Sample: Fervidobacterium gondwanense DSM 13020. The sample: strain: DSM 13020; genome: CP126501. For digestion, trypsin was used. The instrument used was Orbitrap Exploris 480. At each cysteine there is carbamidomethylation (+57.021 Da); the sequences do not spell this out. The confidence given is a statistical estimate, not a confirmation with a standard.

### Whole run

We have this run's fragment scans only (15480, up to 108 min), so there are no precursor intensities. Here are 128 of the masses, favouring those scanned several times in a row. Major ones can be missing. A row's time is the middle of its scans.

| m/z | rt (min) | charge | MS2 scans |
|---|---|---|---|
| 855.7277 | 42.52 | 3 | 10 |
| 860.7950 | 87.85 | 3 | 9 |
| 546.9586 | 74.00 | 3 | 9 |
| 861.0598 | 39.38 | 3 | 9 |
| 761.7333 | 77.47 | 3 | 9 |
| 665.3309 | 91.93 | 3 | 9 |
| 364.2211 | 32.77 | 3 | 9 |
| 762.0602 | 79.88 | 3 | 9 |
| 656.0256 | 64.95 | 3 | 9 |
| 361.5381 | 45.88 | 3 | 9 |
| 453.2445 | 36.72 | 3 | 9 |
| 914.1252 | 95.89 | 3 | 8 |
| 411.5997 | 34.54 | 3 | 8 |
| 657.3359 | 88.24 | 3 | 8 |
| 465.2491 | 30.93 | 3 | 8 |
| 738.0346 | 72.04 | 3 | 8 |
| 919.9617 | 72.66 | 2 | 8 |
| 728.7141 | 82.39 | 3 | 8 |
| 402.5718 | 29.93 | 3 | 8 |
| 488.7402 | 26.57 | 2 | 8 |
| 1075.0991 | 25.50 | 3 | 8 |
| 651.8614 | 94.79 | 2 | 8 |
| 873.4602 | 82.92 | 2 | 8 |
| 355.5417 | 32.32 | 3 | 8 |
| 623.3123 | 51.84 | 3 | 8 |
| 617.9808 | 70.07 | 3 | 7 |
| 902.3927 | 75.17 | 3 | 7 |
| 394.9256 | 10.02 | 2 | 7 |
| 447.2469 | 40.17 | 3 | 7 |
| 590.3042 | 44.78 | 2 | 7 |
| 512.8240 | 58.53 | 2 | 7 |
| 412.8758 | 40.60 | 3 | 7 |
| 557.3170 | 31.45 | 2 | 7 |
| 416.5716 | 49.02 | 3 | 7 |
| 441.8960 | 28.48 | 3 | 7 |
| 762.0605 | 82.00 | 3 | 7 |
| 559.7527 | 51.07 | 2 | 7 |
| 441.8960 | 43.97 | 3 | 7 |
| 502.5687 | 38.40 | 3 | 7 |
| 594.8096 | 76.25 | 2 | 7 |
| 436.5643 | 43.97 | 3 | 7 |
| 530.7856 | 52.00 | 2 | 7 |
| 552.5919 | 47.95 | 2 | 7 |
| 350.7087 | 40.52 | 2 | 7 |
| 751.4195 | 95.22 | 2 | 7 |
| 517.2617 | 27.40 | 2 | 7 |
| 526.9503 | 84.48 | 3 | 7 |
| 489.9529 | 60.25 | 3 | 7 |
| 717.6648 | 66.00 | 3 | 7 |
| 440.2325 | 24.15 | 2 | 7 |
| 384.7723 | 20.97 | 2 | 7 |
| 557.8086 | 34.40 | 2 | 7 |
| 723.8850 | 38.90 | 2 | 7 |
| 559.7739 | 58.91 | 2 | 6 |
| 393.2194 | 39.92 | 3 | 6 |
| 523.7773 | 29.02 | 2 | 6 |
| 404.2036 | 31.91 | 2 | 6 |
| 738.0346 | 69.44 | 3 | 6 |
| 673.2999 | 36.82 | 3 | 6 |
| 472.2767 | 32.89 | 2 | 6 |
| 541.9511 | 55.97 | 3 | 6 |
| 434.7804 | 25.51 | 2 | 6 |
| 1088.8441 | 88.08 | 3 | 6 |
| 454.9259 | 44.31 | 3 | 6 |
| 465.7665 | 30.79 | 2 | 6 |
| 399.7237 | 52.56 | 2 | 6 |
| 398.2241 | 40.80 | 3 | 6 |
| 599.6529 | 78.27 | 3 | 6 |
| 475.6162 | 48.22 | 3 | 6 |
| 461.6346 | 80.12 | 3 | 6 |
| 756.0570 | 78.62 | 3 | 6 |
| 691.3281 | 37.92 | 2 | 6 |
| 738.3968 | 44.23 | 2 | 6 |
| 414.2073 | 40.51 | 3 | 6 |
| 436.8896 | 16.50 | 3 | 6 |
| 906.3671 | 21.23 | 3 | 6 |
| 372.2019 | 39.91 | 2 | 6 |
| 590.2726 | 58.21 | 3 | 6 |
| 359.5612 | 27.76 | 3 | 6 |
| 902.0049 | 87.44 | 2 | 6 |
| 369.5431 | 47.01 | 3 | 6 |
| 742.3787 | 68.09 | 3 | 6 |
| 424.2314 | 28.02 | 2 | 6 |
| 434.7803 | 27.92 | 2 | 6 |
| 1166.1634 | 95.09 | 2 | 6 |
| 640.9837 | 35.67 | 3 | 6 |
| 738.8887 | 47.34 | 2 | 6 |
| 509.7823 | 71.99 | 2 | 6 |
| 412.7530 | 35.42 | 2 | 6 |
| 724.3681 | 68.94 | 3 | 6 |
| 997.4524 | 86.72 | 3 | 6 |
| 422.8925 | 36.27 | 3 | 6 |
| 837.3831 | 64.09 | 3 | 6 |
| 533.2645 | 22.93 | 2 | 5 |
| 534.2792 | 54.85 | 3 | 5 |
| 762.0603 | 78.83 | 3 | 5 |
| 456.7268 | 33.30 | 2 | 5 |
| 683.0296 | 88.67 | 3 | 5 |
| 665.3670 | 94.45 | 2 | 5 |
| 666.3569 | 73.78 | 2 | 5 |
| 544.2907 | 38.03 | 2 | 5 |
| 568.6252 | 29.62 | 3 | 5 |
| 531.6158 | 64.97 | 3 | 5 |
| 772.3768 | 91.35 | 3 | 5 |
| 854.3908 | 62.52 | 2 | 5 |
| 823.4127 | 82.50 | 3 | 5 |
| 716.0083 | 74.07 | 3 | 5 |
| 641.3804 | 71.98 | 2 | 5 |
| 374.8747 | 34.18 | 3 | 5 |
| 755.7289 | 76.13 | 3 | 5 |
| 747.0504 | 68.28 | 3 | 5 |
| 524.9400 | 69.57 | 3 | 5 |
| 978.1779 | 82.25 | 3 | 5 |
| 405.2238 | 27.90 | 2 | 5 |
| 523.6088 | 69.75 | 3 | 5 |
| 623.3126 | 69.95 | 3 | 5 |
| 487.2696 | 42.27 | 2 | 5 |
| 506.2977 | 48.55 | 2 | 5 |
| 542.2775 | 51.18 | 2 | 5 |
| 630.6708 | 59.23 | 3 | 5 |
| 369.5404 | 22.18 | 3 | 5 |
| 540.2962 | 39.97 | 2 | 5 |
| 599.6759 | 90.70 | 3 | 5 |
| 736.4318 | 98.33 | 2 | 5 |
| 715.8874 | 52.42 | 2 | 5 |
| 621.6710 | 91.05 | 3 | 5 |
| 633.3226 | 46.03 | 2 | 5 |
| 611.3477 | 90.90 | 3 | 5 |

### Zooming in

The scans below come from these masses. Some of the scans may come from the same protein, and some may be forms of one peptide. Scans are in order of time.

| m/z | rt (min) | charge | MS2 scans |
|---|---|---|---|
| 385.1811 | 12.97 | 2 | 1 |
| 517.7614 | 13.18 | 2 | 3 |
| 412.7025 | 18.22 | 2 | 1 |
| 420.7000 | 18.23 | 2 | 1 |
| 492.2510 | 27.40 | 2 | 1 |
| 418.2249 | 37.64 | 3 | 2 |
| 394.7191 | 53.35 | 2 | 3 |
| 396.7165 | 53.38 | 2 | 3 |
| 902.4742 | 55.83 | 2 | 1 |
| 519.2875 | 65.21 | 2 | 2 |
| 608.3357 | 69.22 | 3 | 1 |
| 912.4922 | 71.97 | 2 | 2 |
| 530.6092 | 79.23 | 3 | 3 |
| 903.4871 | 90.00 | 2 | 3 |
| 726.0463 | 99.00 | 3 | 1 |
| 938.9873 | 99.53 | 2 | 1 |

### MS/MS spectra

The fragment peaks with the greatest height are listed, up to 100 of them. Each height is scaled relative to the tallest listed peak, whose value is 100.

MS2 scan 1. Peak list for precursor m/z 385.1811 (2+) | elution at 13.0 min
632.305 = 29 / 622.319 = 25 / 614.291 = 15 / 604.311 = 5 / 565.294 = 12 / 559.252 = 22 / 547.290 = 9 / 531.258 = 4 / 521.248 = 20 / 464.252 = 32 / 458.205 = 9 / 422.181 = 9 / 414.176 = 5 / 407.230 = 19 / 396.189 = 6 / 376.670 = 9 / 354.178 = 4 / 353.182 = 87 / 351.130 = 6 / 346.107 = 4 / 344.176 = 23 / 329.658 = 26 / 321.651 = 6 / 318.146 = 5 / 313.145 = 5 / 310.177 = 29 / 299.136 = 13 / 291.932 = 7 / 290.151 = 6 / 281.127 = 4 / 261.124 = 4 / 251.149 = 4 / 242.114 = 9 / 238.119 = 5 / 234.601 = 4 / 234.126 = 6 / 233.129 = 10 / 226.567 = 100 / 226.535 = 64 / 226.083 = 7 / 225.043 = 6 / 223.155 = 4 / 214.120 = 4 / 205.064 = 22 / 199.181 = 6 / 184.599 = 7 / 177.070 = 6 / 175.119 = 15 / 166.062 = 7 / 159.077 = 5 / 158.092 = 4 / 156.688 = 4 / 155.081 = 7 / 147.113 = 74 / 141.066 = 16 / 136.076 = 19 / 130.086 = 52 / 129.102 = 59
Peak identities: 147.11 is y1 +K; 310.18 is y2 +Y; 407.23 is y3 +P; 464.25 is y4 +G; 565.29 is y5 +T; 622.32 is y6 +G; 205.06 is b2 +M[Oxidation]G; 129.10 is y1-H2O; 130.09 is y1-NH3; 547.29 is y5-H2O; 604.31 is y6-H2O; 141.07 is b2-CH4SO; 242.11 is b3-CH4SO; 299.14 is b4-CH4SO; 396.19 is b5-CH4SO; 559.25 is b6-CH4SO; 177.07 is a2; 353.18 is precursor-CH4SO²⁺; 376.67 is precursor-NH3²⁺; 318.15 is int(GPY); 136.08 is Y immonium
Interpretation: M[Oxidation]GTGPYK
Estimated confidence: high
Source protein: Peptide/nickel transport system substrate-binding protein (SAMN02745226_00706, A0A1M7SBG3)

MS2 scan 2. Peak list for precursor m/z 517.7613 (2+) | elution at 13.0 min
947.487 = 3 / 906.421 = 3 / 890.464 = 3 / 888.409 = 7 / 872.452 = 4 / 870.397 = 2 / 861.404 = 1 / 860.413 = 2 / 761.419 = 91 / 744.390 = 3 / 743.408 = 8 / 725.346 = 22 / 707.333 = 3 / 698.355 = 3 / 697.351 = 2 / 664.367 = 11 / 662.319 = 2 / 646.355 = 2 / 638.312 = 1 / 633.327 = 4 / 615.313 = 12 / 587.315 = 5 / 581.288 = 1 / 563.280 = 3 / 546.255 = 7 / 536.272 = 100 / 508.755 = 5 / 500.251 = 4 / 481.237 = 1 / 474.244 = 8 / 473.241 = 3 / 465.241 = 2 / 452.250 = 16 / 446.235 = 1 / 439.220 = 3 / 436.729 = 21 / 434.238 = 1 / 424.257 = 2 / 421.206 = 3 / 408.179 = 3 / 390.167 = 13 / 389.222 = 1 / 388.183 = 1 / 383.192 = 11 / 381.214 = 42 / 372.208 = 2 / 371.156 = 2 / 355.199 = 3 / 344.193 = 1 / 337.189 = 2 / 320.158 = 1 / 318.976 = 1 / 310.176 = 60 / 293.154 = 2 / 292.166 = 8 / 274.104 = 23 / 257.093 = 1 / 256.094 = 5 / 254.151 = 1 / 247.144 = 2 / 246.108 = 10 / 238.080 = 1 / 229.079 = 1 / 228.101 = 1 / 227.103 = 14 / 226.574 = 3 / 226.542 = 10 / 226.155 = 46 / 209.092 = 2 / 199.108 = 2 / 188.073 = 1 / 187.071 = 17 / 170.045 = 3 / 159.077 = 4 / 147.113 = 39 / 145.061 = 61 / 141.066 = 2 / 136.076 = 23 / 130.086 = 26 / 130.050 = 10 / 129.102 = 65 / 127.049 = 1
Peak identities: 147.11 is y1 +K; 310.18 is y2 +Y; 439.22 is y3 +E; 536.27 is y4 +P; 664.37 is y5 +K; 761.42 is y6 +P; 381.21 is y6²⁺; 890.46 is y7 +E; 947.49 is y8 +G; 474.24 is y8²⁺; 145.06 is b2 +SG; 274.10 is b3 +E; 371.16 is b4 +P; 725.35 is b7 +KPE; 888.41 is b8 +Y; 129.10 is y1-H2O; 130.09 is y1-NH3; 292.17 is y2-H2O; 421.21 is y3-H2O; 646.36 is y5-H2O; 743.41 is y6-H2O; 744.39 is y6-NH3; 372.21 is y6-H2O²⁺; 872.45 is y7-H2O; 436.73 is y7-H2O²⁺; 465.24 is y8-H2O²⁺; 127.05 is b2-H2O; 256.09 is b3-H2O; 481.24 is b5-H2O; 707.33 is b7-H2O; 870.40 is b8-H2O; 246.11 is a3; 697.35 is a7; 860.41 is a8; 508.76 is precursor-H2O²⁺; 159.08 is int(GE-CO); 187.07 is int(GE); 199.11 is int(EP-CO); 209.09 is int(EP-H2O); 226.16 is int(PK); 227.10 is int(EP); 337.19 is int(EPK-H2O); 355.20 is int(EPK); 390.17 is int(PEY); 452.25 is int(EPKP); 615.31 is int(PKPEY); 136.08 is Y immonium; 188.07 is int(GE)+i
Interpretation: SGEPKPEYK
Estimated confidence: high
Source protein: Peptide/nickel transport system substrate-binding protein (SAMN02745226_00706, A0A1M7SBG3)

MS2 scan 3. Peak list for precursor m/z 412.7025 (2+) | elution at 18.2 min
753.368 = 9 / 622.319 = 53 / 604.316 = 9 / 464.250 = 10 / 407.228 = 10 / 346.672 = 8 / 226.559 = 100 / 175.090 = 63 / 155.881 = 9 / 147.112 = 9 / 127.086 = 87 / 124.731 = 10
Against scan 1, this peptide measures about 55.04 Da heavier. The peaks in common include that scan's y1, y3, y4 and y6.
Peak identities: 147.11 is y1 +K; 407.23 is y3 +PY; 464.25 is y4 +G; 622.32 is y6 +GT; 753.37 is y7 +M; 604.32 is y6-H2O; 175.09 is a2
Interpretation: AMGTGPYK
Estimated confidence: high
Source protein: Peptide/nickel transport system substrate-binding protein (SAMN02745226_00706, A0A1M7SBG3)

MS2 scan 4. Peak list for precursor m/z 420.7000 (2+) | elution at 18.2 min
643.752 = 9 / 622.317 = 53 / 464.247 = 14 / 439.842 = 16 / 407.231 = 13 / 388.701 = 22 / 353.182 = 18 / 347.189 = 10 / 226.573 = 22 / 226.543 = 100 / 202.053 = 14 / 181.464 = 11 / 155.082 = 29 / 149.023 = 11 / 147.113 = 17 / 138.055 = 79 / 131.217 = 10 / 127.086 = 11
Against scan 3, this peptide measures about 16.00 Da heavier. The peaks in common include that scan's y1, y3, y4 and y6.
Peak identities: 147.11 is y1 +K; 407.23 is y3 +PY; 464.25 is y4 +G; 622.32 is y6 +GT; 155.08 is b2-CH4SO; 388.70 is precursor-CH4SO²⁺
Interpretation: AM[Oxidation]GTGPYK
Estimated confidence: high
Source protein: Peptide/nickel transport system substrate-binding protein (SAMN02745226_00706, A0A1M7SBG3)

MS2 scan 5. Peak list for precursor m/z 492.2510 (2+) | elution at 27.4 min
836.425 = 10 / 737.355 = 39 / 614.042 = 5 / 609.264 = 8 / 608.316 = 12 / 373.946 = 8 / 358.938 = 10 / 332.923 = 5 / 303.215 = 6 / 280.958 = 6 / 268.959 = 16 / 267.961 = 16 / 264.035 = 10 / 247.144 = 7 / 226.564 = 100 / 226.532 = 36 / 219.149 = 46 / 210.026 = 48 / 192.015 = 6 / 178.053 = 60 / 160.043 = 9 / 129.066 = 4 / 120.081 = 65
Peak identities: 303.22 is y2 +RK; 608.32 is y4 +W[Trp->Kynurenin]D; 737.36 is y5 +E; 836.43 is y6 +V; 247.14 is b2 +FV; 219.15 is a2; 120.08 is F immonium
Interpretation: FVEW[Trp->Kynurenin]DRK
Estimated confidence: fairly high
Source protein: Peptide/nickel transport system substrate-binding protein (SAMN02745226_00706, A0A1M7SBG3)

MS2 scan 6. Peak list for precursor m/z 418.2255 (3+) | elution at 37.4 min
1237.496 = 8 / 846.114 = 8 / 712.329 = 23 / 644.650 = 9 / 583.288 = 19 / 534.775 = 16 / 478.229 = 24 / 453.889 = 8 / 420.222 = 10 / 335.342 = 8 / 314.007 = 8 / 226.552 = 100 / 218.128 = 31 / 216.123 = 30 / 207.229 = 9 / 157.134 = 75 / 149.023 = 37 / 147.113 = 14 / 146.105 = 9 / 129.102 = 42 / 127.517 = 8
Peak identities: 147.11 is y1 +K; 420.22 is y3 +CI; 583.29 is y4 +Y; 712.33 is y5 +E; 478.23 is y7²⁺ +DK; 534.78 is y8²⁺ +L; 129.10 is y1-H2O; 157.13 is a2
Interpretation: AILDKEYCIK
Estimated confidence: high
Source protein: Peptide/nickel transport system substrate-binding protein (SAMN02745226_00706, A0A1M7SBG3)

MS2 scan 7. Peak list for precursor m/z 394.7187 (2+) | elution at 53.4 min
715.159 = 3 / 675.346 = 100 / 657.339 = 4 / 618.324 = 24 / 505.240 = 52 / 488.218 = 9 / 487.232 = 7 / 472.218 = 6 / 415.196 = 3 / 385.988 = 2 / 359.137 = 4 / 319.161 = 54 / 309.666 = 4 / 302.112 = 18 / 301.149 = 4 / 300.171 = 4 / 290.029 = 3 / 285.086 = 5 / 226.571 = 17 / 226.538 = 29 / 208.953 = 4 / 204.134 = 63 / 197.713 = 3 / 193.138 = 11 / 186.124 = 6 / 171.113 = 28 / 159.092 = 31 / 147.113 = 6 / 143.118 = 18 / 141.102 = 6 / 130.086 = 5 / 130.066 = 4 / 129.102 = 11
Peak identities: 147.11 is y1 +K; 204.13 is y2 +G; 319.16 is y3 +D; 505.24 is y4 +W; 618.32 is y5 +L; 309.67 is y5²⁺; 675.35 is y6 +G; 171.11 is b2 +LG; 129.10 is y1-H2O; 130.09 is y1-NH3; 186.12 is y2-H2O; 301.15 is y3-H2O; 487.23 is y4-H2O; 488.22 is y4-NH3; 657.34 is y6-H2O; 143.12 is a2; 300.17 is int(LW); 302.11 is int(WD); 359.14 is int(WDG); 415.20 is int(LWD); 472.22 is int(GLWD); 159.09 is W immonium
Interpretation: LGLWDGK
Estimated confidence: high
Source protein: Peptide/nickel transport system substrate-binding protein (SAMN02745226_00706, A0A1M7SBG3)

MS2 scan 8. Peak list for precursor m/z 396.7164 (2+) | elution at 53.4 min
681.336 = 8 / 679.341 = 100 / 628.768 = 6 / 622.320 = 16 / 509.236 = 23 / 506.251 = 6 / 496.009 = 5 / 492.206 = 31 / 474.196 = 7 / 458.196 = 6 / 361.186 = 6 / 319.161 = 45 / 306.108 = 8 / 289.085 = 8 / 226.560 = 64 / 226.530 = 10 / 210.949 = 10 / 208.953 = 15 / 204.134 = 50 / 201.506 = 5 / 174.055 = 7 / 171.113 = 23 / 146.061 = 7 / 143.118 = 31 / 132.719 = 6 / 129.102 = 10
Compared with scan 7, the neutral mass is about 4.00 Da heavier. Recurring here: scan 7's b2, y2 and y3. Moved by the same mass: that scan's y4 to 509.24, y5 to 622.32, y6 to 679.34.
Peak identities: 204.13 is y2 +GK; 319.16 is y3 +D; 509.24 is y4 +W[Trp->Kynurenin]; 622.32 is y5 +L; 679.34 is y6 +G; 171.11 is b2 +LG; 129.10 is y1-H2O; 492.21 is y4-NH3; 143.12 is a2; 306.11 is int(W[Trp->Kynurenin]D); 361.19 is int(GLW[Trp->Kynurenin])
Interpretation: LGLW[Trp->Kynurenin]DGK
Estimated confidence: fairly high
Source protein: Peptide/nickel transport system substrate-binding protein (SAMN02745226_00706, A0A1M7SBG3)

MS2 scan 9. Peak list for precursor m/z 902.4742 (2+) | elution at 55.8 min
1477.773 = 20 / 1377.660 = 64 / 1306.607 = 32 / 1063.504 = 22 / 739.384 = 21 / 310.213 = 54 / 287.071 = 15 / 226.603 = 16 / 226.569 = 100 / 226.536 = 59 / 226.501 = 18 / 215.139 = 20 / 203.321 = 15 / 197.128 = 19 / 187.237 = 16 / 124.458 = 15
Peak identities: 1306.61 is y10; 1377.66 is y11 +A; 215.14 is b2 +IT; 197.13 is b2-H2O; 310.21 is b3-H2O
Interpretation: ITLVANENYWREPAK
Estimated confidence: low
Source protein: Peptide/nickel transport system substrate-binding protein (SAMN02745226_00706, A0A1M7SBG3), if the peptide is right

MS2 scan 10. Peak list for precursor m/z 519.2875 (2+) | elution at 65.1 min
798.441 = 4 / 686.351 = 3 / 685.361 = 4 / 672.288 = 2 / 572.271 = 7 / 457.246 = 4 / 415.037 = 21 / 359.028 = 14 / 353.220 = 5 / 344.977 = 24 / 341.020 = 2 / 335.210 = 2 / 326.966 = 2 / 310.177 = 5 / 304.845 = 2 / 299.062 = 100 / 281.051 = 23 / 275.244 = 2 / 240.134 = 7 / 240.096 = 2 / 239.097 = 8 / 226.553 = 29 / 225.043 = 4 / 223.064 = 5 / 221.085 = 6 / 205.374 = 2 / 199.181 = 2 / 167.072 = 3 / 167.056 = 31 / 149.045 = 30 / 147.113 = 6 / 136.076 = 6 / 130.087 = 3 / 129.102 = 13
Peak identities: 147.11 is y1 +K; 310.18 is y2 +Y; 457.25 is y3 +F; 572.27 is y4 +D; 685.36 is y5 +I; 798.44 is y6 +L; 240.13 is b2 +[Gln->pyro-Glu]-QK; 353.22 is b3 +L; 129.10 is y1-H2O; 130.09 is y1-NH3; 335.21 is b3-H2O; 136.08 is Y immonium
Interpretation: [Gln->pyro-Glu]-QKLIDFYK
Estimated confidence: fairly high
Source protein: Peptide/nickel transport system substrate-binding protein (SAMN02745226_00706, A0A1M7SBG3)

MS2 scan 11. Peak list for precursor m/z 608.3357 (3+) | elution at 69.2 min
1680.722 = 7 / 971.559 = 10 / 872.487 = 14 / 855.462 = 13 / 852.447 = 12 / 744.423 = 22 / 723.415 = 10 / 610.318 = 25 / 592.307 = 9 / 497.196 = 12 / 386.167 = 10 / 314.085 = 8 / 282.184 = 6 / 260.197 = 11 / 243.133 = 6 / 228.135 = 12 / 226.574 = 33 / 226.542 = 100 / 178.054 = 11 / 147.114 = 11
Peak identities: 147.11 is y1 +K; 260.20 is y2 +I; 744.42 is y7; 872.49 is y8 +Q; 971.56 is y9 +V; 228.14 is b2 +QV; 610.32 is b6; 723.42 is b7 +I; 852.45 is b8 +E; 855.46 is y8-NH3; 592.31 is b6-H2O; 243.13 is int(IE); 282.18 is int(PAI); 386.17 is int(GDNV)
Interpretation: QVVDPAIEVQGDNVVIK
Estimated confidence: high
Source protein: Peptide/nickel transport system substrate-binding protein (SAMN02745226_00706, A0A1M7SBG3)

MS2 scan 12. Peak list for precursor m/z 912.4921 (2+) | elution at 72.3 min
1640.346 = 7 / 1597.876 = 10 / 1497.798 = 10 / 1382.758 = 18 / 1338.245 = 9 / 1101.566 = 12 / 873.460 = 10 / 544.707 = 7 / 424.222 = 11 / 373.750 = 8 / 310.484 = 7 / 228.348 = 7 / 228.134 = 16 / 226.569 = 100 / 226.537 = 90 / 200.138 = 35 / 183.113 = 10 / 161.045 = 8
Peak identities: 873.46 is y8; 1101.57 is y10 +EV; 1382.76 is y13 +PAI; 1497.80 is y14 +D; 228.13 is b2 +QV; 424.22 is b4-H2O; 200.14 is a2
Interpretation: QVVDPAIEVQ[Deamidated]GDNVVIK
Estimated confidence: low
Runners-up: QVVDPAIEVQGDN[Deamidated]VVIK, very low
Source protein: Peptide/nickel transport system substrate-binding protein (SAMN02745226_00706, A0A1M7SBG3)

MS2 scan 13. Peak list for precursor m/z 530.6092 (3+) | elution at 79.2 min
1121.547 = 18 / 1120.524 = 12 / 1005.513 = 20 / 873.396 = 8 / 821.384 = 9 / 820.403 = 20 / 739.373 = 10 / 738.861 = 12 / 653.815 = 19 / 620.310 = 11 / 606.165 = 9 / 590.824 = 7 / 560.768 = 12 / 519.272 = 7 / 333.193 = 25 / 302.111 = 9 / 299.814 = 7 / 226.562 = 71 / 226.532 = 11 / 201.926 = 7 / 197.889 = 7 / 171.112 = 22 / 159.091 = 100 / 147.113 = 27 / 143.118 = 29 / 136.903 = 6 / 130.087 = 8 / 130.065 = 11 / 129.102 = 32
Compared with scan 7, the neutral mass is about 801.38 Da heavier. Recurring here: scan 7's b2 and y1. Moved by the same mass: that scan's y2 to 1005.51 (y8 here), y3 to 1120.52 (y9 here).
Peak identities: 147.11 is y1 +K; 333.19 is y2 +W; 519.27 is y3 +W; 620.31 is y4 +T; 820.40 is y6 +AE; 1005.51 is y8 +GK; 1120.52 is y9 +D; 560.77 is y9²⁺; 653.82 is y10²⁺ +W; 738.86 is y12²⁺ +GL; 171.11 is b2 +LG; 129.10 is y1-H2O; 130.09 is y1-NH3; 143.12 is a2; 302.11 is int(WD); 159.09 is W immonium
Interpretation: LGLWDGKAETWWK
Estimated confidence: high
Source protein: Peptide/nickel transport system substrate-binding protein (SAMN02745226_00706, A0A1M7SBG3)

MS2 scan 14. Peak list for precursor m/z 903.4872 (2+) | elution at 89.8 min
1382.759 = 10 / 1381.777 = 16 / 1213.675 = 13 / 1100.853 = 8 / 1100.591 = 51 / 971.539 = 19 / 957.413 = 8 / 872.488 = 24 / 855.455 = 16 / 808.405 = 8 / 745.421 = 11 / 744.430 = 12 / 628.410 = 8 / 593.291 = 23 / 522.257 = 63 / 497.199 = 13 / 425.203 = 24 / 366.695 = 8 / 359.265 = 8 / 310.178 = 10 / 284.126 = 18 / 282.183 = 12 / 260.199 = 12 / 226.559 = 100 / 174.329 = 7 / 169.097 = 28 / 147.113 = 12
Against scan 11, the neutral mass is about 17.03 Da lighter. The peaks in common include scan 11's y1, y2, y7, y8 and y9. Shifted by that mass: scan 11's b6 to 593.29.
Peak identities: 147.11 is y1 +K; 260.20 is y2 +I; 359.27 is y3 +V; 744.43 is y7; 872.49 is y8 +Q; 971.54 is y9 +V; 1100.59 is y10 +E; 1213.68 is y11 +I; 1381.78 is y13 +PA; 310.18 is b3 +[Gln->pyro-Glu]-QVV; 425.20 is b4 +D; 522.26 is b5 +P; 593.29 is b6 +A; 855.46 is y8-NH3; 282.18 is a3; 169.10 is int(PA); 284.13 is int(DPA)
Interpretation: [Gln->pyro-Glu]-QVVDPAIEVQGDNVVIK
Estimated confidence: high
Source protein: Peptide/nickel transport system substrate-binding protein (SAMN02745226_00706, A0A1M7SBG3)

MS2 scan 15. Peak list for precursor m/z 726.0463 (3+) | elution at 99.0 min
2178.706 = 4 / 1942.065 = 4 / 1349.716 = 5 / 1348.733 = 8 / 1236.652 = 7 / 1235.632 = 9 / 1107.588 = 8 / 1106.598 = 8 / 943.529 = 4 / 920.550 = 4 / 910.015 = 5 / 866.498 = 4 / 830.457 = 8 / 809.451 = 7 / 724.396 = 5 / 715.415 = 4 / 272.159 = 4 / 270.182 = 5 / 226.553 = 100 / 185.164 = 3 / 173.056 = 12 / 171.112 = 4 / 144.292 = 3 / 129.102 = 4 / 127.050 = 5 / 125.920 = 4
Peak identities: 715.42 is y6; 830.46 is y7 +D; 943.53 is y8 +L; 1106.60 is y9 +Y; 1235.63 is y10 +E; 1348.73 is y11 +L; 724.40 is y12²⁺ +V; 809.45 is y14²⁺ +AV; 173.06 is b2 +GD; 129.10 is y1-H2O; 270.18 is int(AVV); 272.16 is int(SIA)
Interpretation: GDADSIAVVLEYLDQLRGNK
Estimated confidence: fairly high
Source protein: Peptide/nickel transport system substrate-binding protein (SAMN02745226_00706, A0A1M7SBG3)

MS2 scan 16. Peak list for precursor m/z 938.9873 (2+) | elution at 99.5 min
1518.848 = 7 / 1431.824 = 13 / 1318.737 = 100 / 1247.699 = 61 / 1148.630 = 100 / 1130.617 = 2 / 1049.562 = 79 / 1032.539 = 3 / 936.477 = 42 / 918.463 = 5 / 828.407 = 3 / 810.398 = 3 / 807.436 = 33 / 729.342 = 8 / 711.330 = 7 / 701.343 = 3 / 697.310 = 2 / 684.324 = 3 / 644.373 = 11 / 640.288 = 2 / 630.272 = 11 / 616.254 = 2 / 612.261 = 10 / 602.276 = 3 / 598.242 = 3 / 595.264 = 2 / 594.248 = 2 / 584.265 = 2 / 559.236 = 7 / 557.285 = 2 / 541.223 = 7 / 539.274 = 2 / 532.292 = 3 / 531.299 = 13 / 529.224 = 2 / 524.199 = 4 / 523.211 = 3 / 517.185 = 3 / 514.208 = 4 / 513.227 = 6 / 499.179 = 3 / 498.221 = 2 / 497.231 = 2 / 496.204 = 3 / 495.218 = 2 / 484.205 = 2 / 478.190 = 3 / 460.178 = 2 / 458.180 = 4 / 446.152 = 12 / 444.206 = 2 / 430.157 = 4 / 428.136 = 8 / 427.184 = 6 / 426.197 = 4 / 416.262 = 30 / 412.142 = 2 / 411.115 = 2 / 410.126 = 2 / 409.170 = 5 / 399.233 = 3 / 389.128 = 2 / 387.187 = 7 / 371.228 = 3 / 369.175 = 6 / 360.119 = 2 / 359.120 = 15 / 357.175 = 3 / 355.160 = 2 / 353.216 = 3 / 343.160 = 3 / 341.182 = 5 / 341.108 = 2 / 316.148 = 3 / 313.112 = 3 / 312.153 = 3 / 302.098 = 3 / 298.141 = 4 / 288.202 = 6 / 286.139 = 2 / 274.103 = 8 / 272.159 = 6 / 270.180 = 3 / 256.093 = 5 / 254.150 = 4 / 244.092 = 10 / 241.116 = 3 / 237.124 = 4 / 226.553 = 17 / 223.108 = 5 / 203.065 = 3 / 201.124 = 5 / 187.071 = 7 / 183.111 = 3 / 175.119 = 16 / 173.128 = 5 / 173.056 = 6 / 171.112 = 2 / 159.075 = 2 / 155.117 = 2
Compared with scan 15, this peptide measures about 299.16 Da lighter. The peaks in common include that scan's b2. Shifted by that mass: that scan's y6 to 416.26 (y3 here), y8 to 644.37 (y5 here), y9 to 807.44 (y6 here), y10 to 936.48 (y7 here), y11 to 1049.56 (y8 here).
Peak identities: 175.12 is y1 +R; 288.20 is y2 +L; 416.26 is y3 +Q; 644.37 is y5 +LD; 807.44 is y6 +Y; 936.48 is y7 +E; 1049.56 is y8 +L; 1148.63 is y9 +V; 1247.70 is y10 +V; 1318.74 is y11 +A; 1431.82 is y12 +I; 1518.85 is y13 +S; 173.06 is b2 +GD; 244.09 is b3 +A; 359.12 is b4 +D; 446.15 is b5 +S; 559.24 is b6 +I; 630.27 is b7 +A; 729.34 is b8 +V; 828.41 is b9 +V; 399.23 is y3-NH3; 918.46 is y7-H2O; 1032.54 is y8-NH3; 1130.62 is y9-H2O; 341.11 is b4-H2O; 428.14 is b5-H2O; 541.22 is b6-H2O; 612.26 is b7-H2O; 711.33 is b8-H2O; 810.40 is b9-H2O; 602.28 is a7; 701.34 is a8; 159.08 is int(DA-CO); 171.11 is int(AV); 173.13 is int(SI-CO); 183.11 is int(SI-H2O); 187.07 is int(DA); 201.12 is int(SI); 203.07 is int(DS); 254.15 is int(SIA-H2O); 256.09 is int(ADS-H2O); 270.18 is int(AVV); 272.16 is int(SIA); 274.10 is int(ADS); 298.14 is int(DSI-H2O); 302.10 is int(DAD); 316.15 is int(DSI); 357.18 is int(LDQ); 371.23 is int(SIAV); 387.19 is int(ADSI); 389.13 is int(DADS)
Interpretation: GDADSIAVVLEYLDQLR
Estimated confidence: high
Source protein: Peptide/nickel transport system substrate-binding protein (SAMN02745226_00706, A0A1M7SBG3)

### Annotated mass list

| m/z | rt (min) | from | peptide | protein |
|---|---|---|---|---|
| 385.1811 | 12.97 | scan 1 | M[Oxidation]GTGPYK | Peptide/nickel transport system substrate-binding protein (A0A1M7SBG3) |
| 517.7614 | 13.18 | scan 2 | SGEPKPEYK | Peptide/nickel transport system substrate-binding protein (A0A1M7SBG3) |
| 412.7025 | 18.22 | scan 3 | AMGTGPYK | Peptide/nickel transport system substrate-binding protein (A0A1M7SBG3) |
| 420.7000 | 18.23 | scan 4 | AM[Oxidation]GTGPYK | Peptide/nickel transport system substrate-binding protein (A0A1M7SBG3) |
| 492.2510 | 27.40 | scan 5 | FVEW[Trp->Kynurenin]DRK | Peptide/nickel transport system substrate-binding protein (A0A1M7SBG3) |
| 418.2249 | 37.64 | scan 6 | AILDKEYCIK | Peptide/nickel transport system substrate-binding protein (A0A1M7SBG3) |
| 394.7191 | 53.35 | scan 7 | LGLWDGK | Peptide/nickel transport system substrate-binding protein (A0A1M7SBG3) |
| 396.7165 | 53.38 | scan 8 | LGLW[Trp->Kynurenin]DGK | Peptide/nickel transport system substrate-binding protein (A0A1M7SBG3) |
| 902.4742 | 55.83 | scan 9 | ITLVANENYWREPAK (uncertain) | Peptide/nickel transport system substrate-binding protein (A0A1M7SBG3), if the peptide is right |
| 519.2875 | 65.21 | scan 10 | [Gln->pyro-Glu]-QKLIDFYK | Peptide/nickel transport system substrate-binding protein (A0A1M7SBG3) |
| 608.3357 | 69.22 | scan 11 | QVVDPAIEVQGDNVVIK | Peptide/nickel transport system substrate-binding protein (A0A1M7SBG3) |
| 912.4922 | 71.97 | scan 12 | QVVDPAIEVQ[Deamidated]GDNVVIK (site uncertain) | Peptide/nickel transport system substrate-binding protein (A0A1M7SBG3) |
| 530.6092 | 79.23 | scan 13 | LGLWDGKAETWWK | Peptide/nickel transport system substrate-binding protein (A0A1M7SBG3) |
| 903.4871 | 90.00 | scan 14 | [Gln->pyro-Glu]-QVVDPAIEVQGDNVVIK | Peptide/nickel transport system substrate-binding protein (A0A1M7SBG3) |
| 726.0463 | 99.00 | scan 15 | GDADSIAVVLEYLDQLRGNK | Peptide/nickel transport system substrate-binding protein (A0A1M7SBG3) |
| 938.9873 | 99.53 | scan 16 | GDADSIAVVLEYLDQLR | Peptide/nickel transport system substrate-binding protein (A0A1M7SBG3) |

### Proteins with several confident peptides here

- Scans 1, 2, 3, 4, 5, 6, 7, 8, 10, 11, 12, 13, 14, 15 and 16: 11 peptides of Peptide/nickel transport system substrate-binding protein (SAMN02745226_00706, A0A1M7SBG3). These scans cover residues 162-195, 215-237, 252-266 and 306-325 of its 616 residues. Scan 9 may belong here too.